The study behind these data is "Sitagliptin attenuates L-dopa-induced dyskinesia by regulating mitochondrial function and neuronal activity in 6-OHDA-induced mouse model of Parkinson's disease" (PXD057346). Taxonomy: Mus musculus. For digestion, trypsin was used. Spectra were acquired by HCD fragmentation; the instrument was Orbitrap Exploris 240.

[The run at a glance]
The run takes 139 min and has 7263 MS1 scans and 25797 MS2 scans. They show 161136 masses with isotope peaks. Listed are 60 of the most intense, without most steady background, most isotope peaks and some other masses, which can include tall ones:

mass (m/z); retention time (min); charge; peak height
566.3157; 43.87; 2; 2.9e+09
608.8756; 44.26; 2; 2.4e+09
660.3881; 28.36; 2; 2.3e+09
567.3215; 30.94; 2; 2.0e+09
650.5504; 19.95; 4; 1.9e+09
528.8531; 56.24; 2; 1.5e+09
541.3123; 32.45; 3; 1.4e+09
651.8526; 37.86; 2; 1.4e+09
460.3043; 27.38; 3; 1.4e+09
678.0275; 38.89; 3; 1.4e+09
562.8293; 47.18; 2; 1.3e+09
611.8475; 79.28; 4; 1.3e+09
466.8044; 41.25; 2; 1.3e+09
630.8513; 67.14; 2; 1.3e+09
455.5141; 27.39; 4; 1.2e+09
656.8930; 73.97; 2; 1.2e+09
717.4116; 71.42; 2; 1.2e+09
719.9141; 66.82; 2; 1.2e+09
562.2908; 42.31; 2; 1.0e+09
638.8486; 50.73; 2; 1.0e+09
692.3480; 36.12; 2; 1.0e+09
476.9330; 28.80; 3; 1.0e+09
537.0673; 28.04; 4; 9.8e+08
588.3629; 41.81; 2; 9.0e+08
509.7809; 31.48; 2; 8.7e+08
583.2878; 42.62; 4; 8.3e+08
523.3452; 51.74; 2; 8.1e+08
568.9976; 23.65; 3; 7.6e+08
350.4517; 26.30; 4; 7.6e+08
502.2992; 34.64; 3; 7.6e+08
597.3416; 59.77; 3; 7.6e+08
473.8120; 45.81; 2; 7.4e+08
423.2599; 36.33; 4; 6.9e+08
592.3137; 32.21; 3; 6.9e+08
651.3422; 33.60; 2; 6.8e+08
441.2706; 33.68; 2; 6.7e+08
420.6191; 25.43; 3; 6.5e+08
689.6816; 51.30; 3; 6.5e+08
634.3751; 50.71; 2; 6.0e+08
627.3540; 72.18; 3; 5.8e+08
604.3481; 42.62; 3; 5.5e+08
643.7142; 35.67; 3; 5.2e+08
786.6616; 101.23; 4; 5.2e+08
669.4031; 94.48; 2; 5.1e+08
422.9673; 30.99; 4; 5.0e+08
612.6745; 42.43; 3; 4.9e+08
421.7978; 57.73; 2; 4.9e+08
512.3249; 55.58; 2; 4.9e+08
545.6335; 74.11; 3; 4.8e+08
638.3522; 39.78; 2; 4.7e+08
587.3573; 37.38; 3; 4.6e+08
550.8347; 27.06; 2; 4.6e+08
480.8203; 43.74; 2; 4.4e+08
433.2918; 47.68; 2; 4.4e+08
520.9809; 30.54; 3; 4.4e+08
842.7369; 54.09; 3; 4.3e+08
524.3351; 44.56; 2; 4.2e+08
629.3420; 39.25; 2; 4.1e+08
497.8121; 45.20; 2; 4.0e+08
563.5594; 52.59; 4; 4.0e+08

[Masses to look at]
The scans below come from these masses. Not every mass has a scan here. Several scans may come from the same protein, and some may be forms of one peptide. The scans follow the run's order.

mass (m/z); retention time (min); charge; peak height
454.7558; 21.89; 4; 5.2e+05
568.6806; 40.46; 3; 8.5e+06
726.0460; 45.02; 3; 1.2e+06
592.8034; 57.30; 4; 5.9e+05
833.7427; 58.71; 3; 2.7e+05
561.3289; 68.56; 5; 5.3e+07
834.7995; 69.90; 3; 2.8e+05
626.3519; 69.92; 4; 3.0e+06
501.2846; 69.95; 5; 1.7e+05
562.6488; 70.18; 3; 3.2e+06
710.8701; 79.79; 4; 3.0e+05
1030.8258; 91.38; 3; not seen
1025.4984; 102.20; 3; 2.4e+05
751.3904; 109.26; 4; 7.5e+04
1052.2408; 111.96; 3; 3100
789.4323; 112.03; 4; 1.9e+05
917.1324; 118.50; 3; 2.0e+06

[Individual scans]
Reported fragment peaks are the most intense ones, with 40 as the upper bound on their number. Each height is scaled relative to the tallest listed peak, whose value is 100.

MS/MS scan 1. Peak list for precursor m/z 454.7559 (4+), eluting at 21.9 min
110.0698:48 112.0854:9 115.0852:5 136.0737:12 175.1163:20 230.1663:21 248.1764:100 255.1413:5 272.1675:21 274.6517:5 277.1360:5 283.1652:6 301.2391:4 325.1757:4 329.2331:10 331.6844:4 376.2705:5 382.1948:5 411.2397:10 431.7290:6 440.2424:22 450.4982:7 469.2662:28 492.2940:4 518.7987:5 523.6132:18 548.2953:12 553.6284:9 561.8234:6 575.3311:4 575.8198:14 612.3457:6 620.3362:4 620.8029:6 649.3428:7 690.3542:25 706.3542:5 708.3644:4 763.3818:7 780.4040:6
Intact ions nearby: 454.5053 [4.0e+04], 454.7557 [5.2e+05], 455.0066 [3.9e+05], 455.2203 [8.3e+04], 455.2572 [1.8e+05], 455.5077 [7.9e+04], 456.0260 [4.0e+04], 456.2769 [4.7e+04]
ID: (tmt)-ARVYTDVNTHRPR picked at isotope +2
Certainty: moderate, 70%
Runners-up: (tmt)-PSPGPIRC(cam)RHRPR picked at isotope +1 [very weak, 5%]
Protein: Casein kinase II subunit alpha (Csnk2a1, Q60737), if the peptide is right
Peak assignments (first sequence): 175.12 y1 | 272.17 y2 | 283.17 y4(2+) | 780.40 y6 | 440.24 y7(2+) | 255.14 y2-NH3 | 411.24 y3-NH3 | 548.30 y4-NH3 | 274.65 y4-NH3(2+) | 649.34 y5-NH3 | 325.18 y5-NH3(2+) | 763.38 y6-NH3 | 382.19 y6-NH3(2+) | 431.73 y7-NH3(2+) | 620.80 y10-H2O(2+) | 110.07 imm. H | 112.09 imm. R-NH3 | 136.07 imm. Y | 230.17 cleaved tag

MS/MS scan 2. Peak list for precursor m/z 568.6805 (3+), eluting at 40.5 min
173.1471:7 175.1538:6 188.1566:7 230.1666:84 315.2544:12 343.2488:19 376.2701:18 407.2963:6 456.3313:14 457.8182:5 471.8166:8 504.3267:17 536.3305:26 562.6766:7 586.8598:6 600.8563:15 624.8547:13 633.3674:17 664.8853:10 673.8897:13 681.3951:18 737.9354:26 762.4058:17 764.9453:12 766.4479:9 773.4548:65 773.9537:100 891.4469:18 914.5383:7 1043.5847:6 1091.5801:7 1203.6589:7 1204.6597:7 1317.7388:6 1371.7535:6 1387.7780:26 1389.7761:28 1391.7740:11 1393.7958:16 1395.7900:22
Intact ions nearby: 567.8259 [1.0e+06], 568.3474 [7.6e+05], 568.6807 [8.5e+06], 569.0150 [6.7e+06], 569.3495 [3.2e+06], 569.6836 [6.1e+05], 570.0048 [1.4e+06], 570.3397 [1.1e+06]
ID: (tmt)-LLK(tmt)EEEQK(tmt)
Certainty: very strong, 99%
Runners-up: nothing close
Protein: Dystrobrevin (Dtnb, G3UXK0)
Peak assignments: 376.27 y1 | 504.33 y2 | 633.37 y3 | 762.41 y4 | 891.45 y5 | 624.85 y6(2+) | 681.40 y7(2+) | 343.25 b1 | 456.33 b2 | 407.30 b3(2+) | 471.82 b4(2+) | 536.33 b5(2+) | 600.86 b6(2+) | 664.89 b7(2+) | 315.25 a1 | 562.68 parent-H2O(3+) | 230.17 cleaved tag

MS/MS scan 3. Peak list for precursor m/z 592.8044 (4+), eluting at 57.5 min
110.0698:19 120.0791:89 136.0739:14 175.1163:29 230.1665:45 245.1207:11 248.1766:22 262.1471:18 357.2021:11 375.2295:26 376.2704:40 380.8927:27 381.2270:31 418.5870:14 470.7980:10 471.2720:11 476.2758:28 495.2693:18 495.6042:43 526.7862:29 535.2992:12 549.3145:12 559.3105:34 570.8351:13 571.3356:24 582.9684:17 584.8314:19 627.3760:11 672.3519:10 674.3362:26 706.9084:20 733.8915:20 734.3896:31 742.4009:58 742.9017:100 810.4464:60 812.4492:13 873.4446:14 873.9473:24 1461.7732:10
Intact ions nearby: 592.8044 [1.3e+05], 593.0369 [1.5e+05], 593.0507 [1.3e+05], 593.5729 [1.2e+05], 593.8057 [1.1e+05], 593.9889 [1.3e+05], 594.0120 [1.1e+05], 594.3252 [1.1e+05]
ID: (tmt)-RGGGDRLQVISDFDM(ox)TLSR
Certainty: very strong, 99%
Runners-up: nothing close
Protein: 7-methylguanosine phosphate-specific 5'-nucleotidase (Nt5c3b, Q3UFY7)
Peak assignments: 175.12 y1 | 262.15 y2 | 375.23 y3 | 476.28 y4 | 672.35 b5 | 471.27 b7(2+) | 535.30 b8(2+) | 357.20 b8(3+) | 584.83 b9(2+) | 742.40 b12(2+) | 495.27 b12(3+) | 873.44 b14(2+) | 245.12 y2-NH3 | 559.31 y5-CH4SO | 674.34 y6-CH4SO | 810.45 b6-H2O | 526.79 b8-NH3(2+) | 733.89 b12-NH3(2+) | 120.08 imm. F | 230.17 cleaved tag | 734.39 b12-NH3(2+) isotope | 742.90 b12(2+) isotope | 873.95 b14(2+) isotope

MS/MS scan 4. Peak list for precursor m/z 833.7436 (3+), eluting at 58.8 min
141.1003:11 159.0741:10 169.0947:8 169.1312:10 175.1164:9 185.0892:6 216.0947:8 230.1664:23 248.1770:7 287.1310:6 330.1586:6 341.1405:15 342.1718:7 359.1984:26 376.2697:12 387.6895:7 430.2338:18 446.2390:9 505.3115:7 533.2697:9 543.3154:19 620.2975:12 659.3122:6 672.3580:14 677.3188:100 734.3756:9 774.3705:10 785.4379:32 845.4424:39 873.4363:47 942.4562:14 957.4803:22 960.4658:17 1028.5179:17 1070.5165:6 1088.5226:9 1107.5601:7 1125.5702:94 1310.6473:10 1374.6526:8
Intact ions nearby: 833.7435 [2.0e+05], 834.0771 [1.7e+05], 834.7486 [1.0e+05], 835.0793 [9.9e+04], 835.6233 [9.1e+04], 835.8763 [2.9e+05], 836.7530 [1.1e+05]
ID: (tmt)-TDSSGPVSQTGQPAGDLELAPSR
Certainty: very strong, 99%
Runners-up: nothing close
Protein: Rho guanine nucleotide exchange factor 26 (Arhgef26, D3YYY8)
Peak assignments: 175.12 y1 | 359.20 y3 | 430.23 y4 | 543.32 y5 | 672.36 y6 | 785.44 y7 | 957.48 y9 | 1028.52 y10 | 1125.57 y11 | 1310.65 y13 | 446.24 b2 | 533.27 b3 | 620.30 b4 | 677.32 b5 | 774.37 b6 | 873.44 b7 | 960.47 b8 | 1088.52 b9 | 1374.65 b12 | 342.17 y3-NH3 | 1107.56 y11-H2O | 659.31 b5-H2O | 942.46 b8-H2O | 1070.52 b9-H2O | 845.44 a7 | 141.10 int(PA-CO) | 159.07 int(TG) | 169.09 int(PA) | 185.09 int(PS) | 216.09 int(SQ) | 287.13 int(QTG) | 341.14 int(PAGD) | 230.17 cleaved tag

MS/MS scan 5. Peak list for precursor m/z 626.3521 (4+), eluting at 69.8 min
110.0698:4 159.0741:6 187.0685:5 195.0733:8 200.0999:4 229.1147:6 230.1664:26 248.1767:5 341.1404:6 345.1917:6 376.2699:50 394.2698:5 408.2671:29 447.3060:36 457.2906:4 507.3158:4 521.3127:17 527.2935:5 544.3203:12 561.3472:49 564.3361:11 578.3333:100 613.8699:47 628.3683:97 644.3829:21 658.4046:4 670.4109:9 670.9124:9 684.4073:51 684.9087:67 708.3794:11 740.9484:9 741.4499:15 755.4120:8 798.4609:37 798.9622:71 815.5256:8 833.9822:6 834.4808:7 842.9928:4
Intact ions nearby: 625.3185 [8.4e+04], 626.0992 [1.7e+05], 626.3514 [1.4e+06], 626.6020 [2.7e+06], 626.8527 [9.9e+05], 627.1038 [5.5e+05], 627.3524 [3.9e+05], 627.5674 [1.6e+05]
ID: (tmt)-DLK(tmt)PENVLLDAQM(ox)NAK(tmt)
Certainty: very strong, 99%
Runners-up: nothing close
Protein: 5'-AMP-activated protein kinase catalytic subunit alpha-2 (Prkaa2, Q8BRK8)
Peak assignments: 376.27 y1 | 447.31 y2 | 561.35 y3 | 708.38 y4 | 345.19 b1 | 815.53 b3 | 408.27 b3(2+) | 521.31 b5(2+) | 578.33 b6(2+) | 684.41 b8(2+) | 740.95 b9(2+) | 798.46 b10(2+) | 833.98 b11(2+) | 544.32 y3-NH3 | 644.38 y4-CH4SO | 159.07 int(DA-CO) | 187.07 int(DA) | 200.10 int(AQ) | 229.11 int(LD) | 341.14 int(PEN) | 230.17 cleaved tag | 684.91 b8(2+) isotope | 741.45 b9(2+) isotope | 798.96 b10(2+) isotope | 834.48 b11(2+) isotope

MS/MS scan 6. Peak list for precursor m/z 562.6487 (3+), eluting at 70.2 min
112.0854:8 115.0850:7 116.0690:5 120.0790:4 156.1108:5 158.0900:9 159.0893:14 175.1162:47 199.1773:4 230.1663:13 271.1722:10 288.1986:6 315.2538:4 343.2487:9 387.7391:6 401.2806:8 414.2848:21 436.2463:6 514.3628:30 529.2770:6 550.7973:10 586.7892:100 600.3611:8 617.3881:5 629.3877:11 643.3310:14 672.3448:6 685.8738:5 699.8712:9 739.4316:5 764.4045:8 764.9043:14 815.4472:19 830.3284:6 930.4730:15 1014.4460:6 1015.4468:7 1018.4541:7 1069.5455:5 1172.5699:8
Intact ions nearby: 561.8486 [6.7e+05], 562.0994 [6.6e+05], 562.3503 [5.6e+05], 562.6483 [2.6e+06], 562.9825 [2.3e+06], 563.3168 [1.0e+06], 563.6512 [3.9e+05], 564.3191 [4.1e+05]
ID: (tmt)-LAWRDGEDIILR
Certainty: very strong, 99%
Runners-up: nothing close
Protein: Cerebral cavernous malformations protein 2 homolog (Ccm2, Q8K2Y9)
Peak assignments: 175.12 y1 | 288.20 y2 | 401.28 y3 | 514.36 y4 | 629.39 y5 | 815.45 y7 | 930.47 y8 | 672.34 y11(2+) | 343.25 b1 | 414.28 b2 | 600.36 b3 | 436.25 b5(2+) | 529.28 b7(2+) | 1172.57 b8 | 586.79 b8(2+) | 643.33 b9(2+) | 699.87 b10(2+) | 158.09 y1-NH3 | 271.17 y2-NH3 | 1069.55 y9-NH3 | 739.43 b4-NH3 | 315.25 a1 | 112.09 imm. R-NH3 | 159.09 imm. W | 230.17 cleaved tag

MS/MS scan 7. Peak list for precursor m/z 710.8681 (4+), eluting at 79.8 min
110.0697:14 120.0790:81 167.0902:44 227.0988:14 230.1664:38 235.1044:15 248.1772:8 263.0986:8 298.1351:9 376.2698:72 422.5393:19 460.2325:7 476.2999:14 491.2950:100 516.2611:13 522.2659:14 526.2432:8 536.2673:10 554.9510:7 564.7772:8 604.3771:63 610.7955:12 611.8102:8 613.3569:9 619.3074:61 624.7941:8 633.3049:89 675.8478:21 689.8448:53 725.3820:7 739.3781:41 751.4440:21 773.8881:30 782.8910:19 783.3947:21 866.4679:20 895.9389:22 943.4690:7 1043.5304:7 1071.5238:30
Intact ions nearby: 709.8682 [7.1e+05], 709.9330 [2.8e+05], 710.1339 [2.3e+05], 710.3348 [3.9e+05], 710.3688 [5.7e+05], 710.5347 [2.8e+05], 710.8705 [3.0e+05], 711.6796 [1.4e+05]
ID: (tmt)-FVHSENQH(cam)LVSPEALDFLDK(tmt)
Certainty: strong, 90%
Runners-up: nothing close
Protein: Casein kinase II subunit alpha (Csnk2a1, Q60737)
Peak assignments: 376.27 y1 | 491.30 y2 | 604.38 y3 | 751.44 y4 | 866.47 y5 | 476.30 b2 | 613.36 b3 | 943.47 b6 | 1071.52 b7 | 536.27 b7(2+) | 633.30 b8(2+) | 422.54 b8(3+) | 689.84 b9(2+) | 460.23 b9(3+) | 739.38 b10(2+) | 782.89 b11(2+) | 522.27 b11(3+) | 895.94 b13(2+) | 624.79 b8-NH3(2+) | 773.89 b11-H2O(2+) | 1043.53 a7 | 227.10 int(PE) | 235.10 int(DF-CO) | 263.10 int(DF) | 298.14 int(PEA) | 526.24 int(PEALD) | 110.07 imm. H | 120.08 imm. F | 230.17 cleaved tag | 783.39 b11(2+) isotope

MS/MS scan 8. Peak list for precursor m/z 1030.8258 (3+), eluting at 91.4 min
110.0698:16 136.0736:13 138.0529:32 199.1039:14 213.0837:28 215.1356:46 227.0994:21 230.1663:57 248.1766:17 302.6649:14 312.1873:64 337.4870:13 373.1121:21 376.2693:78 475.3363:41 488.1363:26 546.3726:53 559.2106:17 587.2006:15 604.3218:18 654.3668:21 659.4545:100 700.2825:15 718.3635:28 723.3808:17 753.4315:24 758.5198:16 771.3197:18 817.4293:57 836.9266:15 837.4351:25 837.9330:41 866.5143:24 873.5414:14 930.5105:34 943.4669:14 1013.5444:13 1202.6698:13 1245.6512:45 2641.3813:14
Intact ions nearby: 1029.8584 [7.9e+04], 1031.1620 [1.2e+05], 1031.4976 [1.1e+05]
ID: (tmt)-NLM(ox)NVLM(ox)NESPDPEPDC(cam)DVLAVK(tmt)
Certainty: strong, 90%
Runners-up: nothing close
Protein: Trafficking protein particle complex subunit 11 (Trappc11, B2RXC1)
Peak assignments: 376.27 y1 | 475.34 y2 | 546.37 y3 | 659.45 y4 | 758.52 y5 | 873.54 y6 | 1245.65 y9 | 604.32 b3 | 718.36 b4 | 817.43 b5 | 930.51 b6 | 654.37 b4-CH4SO | 753.43 b5-CH4SO | 866.51 b6-CH4SO | 1013.54 b7-CH4SO | 199.10 int(PE-CO) | 213.08 int(PD) | 227.10 int(PE) | 373.11 int(PDC(cam)) | 488.14 int(PDC(cam)D) | 587.20 int(PDC(cam)DV) | 700.28 int(PDC(cam)DVL) | 230.17 cleaved tag

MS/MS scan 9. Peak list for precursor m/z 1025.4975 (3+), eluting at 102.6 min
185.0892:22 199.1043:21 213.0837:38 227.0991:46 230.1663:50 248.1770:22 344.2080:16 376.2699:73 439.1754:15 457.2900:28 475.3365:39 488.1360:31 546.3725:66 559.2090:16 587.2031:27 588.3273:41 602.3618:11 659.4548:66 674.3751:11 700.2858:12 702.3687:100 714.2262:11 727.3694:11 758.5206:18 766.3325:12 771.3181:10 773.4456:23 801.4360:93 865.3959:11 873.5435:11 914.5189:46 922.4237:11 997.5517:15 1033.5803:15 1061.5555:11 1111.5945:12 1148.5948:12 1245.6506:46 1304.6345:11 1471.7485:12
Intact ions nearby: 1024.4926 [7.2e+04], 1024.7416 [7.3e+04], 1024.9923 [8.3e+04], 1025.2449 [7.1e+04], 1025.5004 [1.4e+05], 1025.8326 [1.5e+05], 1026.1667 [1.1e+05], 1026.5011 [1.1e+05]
Against scan 8, the neutral mass is about 15.98 Da lighter. Recurring here: scan 8's y1, y2, y3, y4, y5, y6 and y9. Moved by the same mass: that scan's b3 to 588.33, b4 to 702.37, b5 to 801.44, b6 to 914.52.
ID: (tmt)-NLMNVLM(ox)NESPDPEPDC(cam)DVLAVK(tmt)
Certainty: very strong, 99%
Runners-up: nothing close
Protein: Trafficking protein particle complex subunit 11 (Trappc11, B2RXC1)
Peak assignments: 376.27 y1 | 475.34 y2 | 546.37 y3 | 659.45 y4 | 758.52 y5 | 873.54 y6 | 1033.58 y7 | 1148.59 y8 | 1245.65 y9 | 1471.75 y11 | 344.21 b1 | 457.29 b2 | 588.33 b3 | 702.37 b4 | 801.44 b5 | 914.52 b6 | 1061.56 b7 | 1304.63 b9 | 727.37 y11-H2O(2+) | 997.55 b7-CH4SO | 1111.59 b8-CH4SO | 674.38 a4 | 773.45 a5 | 185.09 int(SP) | 199.10 int(PE-CO) | 213.08 int(PD) | 227.10 int(PE) | 439.18 int(PDPE) | 488.14 int(PDC(cam)D) | 587.20 int(PDC(cam)DV) | 700.29 int(PDC(cam)DVL) | 714.23 int(PEPDC(cam)D) | 230.17 cleaved tag

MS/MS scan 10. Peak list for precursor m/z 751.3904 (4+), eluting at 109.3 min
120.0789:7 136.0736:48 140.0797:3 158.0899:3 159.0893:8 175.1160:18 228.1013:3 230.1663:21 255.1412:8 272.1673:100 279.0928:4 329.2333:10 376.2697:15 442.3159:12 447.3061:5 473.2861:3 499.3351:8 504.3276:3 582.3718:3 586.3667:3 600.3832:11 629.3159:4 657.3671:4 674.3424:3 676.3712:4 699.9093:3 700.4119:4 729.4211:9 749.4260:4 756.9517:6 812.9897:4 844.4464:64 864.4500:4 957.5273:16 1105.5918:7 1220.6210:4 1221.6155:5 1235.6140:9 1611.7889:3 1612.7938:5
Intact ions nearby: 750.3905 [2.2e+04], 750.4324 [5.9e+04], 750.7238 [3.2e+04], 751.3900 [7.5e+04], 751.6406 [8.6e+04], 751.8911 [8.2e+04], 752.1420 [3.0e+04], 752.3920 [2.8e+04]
ID: (tmt)-VLGTEDLYDYIDK(tmt)YNIELDPR
Certainty: very strong, 99%
Runners-up: nothing close
Protein: Casein kinase II subunit alpha (Csnk2a1, Q60737)
Peak assignments: 175.12 y1 | 272.17 y2 | 629.32 y5 | 329.23 b1 | 442.32 b2 | 499.34 b3 | 600.38 b4 | 729.42 b5 | 844.45 b6 | 957.53 b7 | 1235.61 b9 | 158.09 y1-NH3 | 255.14 y2-NH3 | 582.37 b4-H2O | 279.09 int(YD) | 473.29 int(DK(tmt)) | 586.37 int(IDK(tmt)) | 749.43 int(YIDK(tmt)) | 136.07 imm. Y | 230.17 cleaved tag

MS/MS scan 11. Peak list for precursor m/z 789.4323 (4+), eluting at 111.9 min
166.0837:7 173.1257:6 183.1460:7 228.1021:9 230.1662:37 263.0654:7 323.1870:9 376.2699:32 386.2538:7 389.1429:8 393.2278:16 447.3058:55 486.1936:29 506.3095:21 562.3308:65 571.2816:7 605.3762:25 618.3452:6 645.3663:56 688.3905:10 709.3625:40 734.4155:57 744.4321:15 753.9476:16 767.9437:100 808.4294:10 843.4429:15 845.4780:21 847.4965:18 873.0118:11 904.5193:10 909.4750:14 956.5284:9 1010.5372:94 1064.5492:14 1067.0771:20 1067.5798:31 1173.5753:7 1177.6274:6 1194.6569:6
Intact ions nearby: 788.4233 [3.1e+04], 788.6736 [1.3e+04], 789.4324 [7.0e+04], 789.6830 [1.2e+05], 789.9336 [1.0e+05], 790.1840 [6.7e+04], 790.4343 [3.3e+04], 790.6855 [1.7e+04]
ID: (tmt)-YLVELGC(cam)IK(tmt)PLC(cam)DLLTVM(ox)DAK(tmt)
Certainty: very strong, 99%
Runners-up: nothing close
Protein: Importin subunit alpha-5 (Kpna1, Q60960)
Peak assignments: 376.27 y1 | 447.31 y2 | 562.33 y3 | 709.36 y4 | 808.43 y5 | 909.48 y6 | 393.23 b1 | 506.31 b2 | 605.38 b3 | 734.42 b4 | 847.50 b5 | 904.52 b6 | 1064.55 b7 | 1177.63 b8 | 767.94 b9(2+) | 873.01 b11(2+) | 1010.54 b13(2+) | 1067.08 b14(2+) | 645.37 y4-CH4SO | 744.43 y5-CH4SO | 845.48 y6-CH4SO | 263.07 int(M(ox)D) | 389.14 int(LC(cam)D) | 486.19 int(PLC(cam)D) | 688.39 int(GC(cam)IK(tmt)) | 230.17 cleaved tag | 1067.58 b14(2+) isotope

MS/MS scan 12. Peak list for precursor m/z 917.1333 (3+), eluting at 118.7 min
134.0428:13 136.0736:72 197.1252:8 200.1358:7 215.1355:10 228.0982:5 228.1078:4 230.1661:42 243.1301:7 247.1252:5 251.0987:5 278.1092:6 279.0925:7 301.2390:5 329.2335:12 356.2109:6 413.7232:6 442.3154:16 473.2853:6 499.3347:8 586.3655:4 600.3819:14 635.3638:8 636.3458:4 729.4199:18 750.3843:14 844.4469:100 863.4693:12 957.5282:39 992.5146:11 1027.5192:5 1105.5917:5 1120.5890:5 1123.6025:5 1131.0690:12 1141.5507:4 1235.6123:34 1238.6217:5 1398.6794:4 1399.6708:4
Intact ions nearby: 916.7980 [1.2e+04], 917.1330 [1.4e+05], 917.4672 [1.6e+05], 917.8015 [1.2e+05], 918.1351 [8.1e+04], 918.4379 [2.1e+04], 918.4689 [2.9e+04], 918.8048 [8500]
Relative to scan 10, the neutral mass is about 253.15 Da lighter. Shared peaks include scan 10's b1, b2, b3, b4, b5, b6, b7 and b9.
ID: (tmt)-VLGTEDLYDYIDK(tmt)YNIELD
Certainty: very strong, 99%
Runners-up: nothing close
Protein: Casein kinase II subunit alpha (Csnk2a1, Q60737)
Peak assignments: 134.04 y1 | 247.13 y2 | 1123.60 y7 | 1238.62 y8 | 329.23 b1 | 442.32 b2 | 499.33 b3 | 600.38 b4 | 729.42 b5 | 844.45 b6 | 957.53 b7 | 1120.59 b8 | 1235.61 b9 | 1398.68 b10 | 992.51 b13(2+) | 1131.07 b15(2+) | 1105.59 y7-H2O | 301.24 a1 | 215.14 int(IE-CO) | 243.13 int(IE) | 251.10 int(YD-CO) | 278.11 int(YN) | 279.09 int(YD) | 356.21 int(IEL) | 473.29 int(DK(tmt)) | 586.37 int(IDK(tmt)) | 635.36 int(K(tmt)YN) | 636.35 int(DK(tmt)Y) | 750.38 int(DK(tmt)YN) | 136.07 imm. Y | 230.17 cleaved tag | 1399.67 b10 isotope

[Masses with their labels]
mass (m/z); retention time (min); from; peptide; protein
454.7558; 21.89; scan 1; (tmt)-ARVYTDVNTHRPR picked at isotope +2 (uncertain); Csnk2a1, if the peptide is right
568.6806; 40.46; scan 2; (tmt)-LLK(tmt)EEEQK(tmt); Dtnb
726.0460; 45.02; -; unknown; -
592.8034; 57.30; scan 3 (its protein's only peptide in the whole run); (tmt)-RGGGDRLQVISDFDM(ox)TLSR; Nt5c3b (rests on one peptide)
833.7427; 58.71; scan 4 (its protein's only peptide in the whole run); (tmt)-TDSSGPVSQTGQPAGDLELAPSR; Arhgef26 (rests on one peptide)
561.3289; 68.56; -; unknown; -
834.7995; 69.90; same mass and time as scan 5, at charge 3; (tmt)-DLK(tmt)PENVLLDAQM(ox)NAK(tmt); Prkaa2
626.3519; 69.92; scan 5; (tmt)-DLK(tmt)PENVLLDAQM(ox)NAK(tmt); Prkaa2
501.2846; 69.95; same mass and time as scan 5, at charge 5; (tmt)-DLK(tmt)PENVLLDAQM(ox)NAK(tmt); Prkaa2
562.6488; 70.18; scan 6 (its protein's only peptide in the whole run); (tmt)-LAWRDGEDIILR; Ccm2 (rests on one peptide)
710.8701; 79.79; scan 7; (tmt)-FVHSENQH(cam)LVSPEALDFLDK(tmt); Csnk2a1
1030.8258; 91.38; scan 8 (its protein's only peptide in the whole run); (tmt)-NLM(ox)NVLM(ox)NESPDPEPDC(cam)DVLAVK(tmt); Trappc11 (rests on one peptide)
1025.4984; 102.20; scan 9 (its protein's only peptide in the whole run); (tmt)-NLMNVLM(ox)NESPDPEPDC(cam)DVLAVK(tmt); Trappc11 (rests on one peptide)
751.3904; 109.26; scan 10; (tmt)-VLGTEDLYDYIDK(tmt)YNIELDPR; Csnk2a1
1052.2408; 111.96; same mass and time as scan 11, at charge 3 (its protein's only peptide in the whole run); (tmt)-YLVELGC(cam)IK(tmt)PLC(cam)DLLTVM(ox)DAK(tmt); Kpna1 (rests on one peptide)
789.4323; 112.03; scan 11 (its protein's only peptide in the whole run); (tmt)-YLVELGC(cam)IK(tmt)PLC(cam)DLLTVM(ox)DAK(tmt); Kpna1 (rests on one peptide)
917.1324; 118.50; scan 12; (tmt)-VLGTEDLYDYIDK(tmt)YNIELD; Csnk2a1

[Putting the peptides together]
- Scans 7, 10 and 12: 3 peptides of Casein kinase II subunit alpha (Csnk2a1, Q60737). These scans cover residues 248-268 and 284-303 of its 391 residues. Scan 1 may belong here too.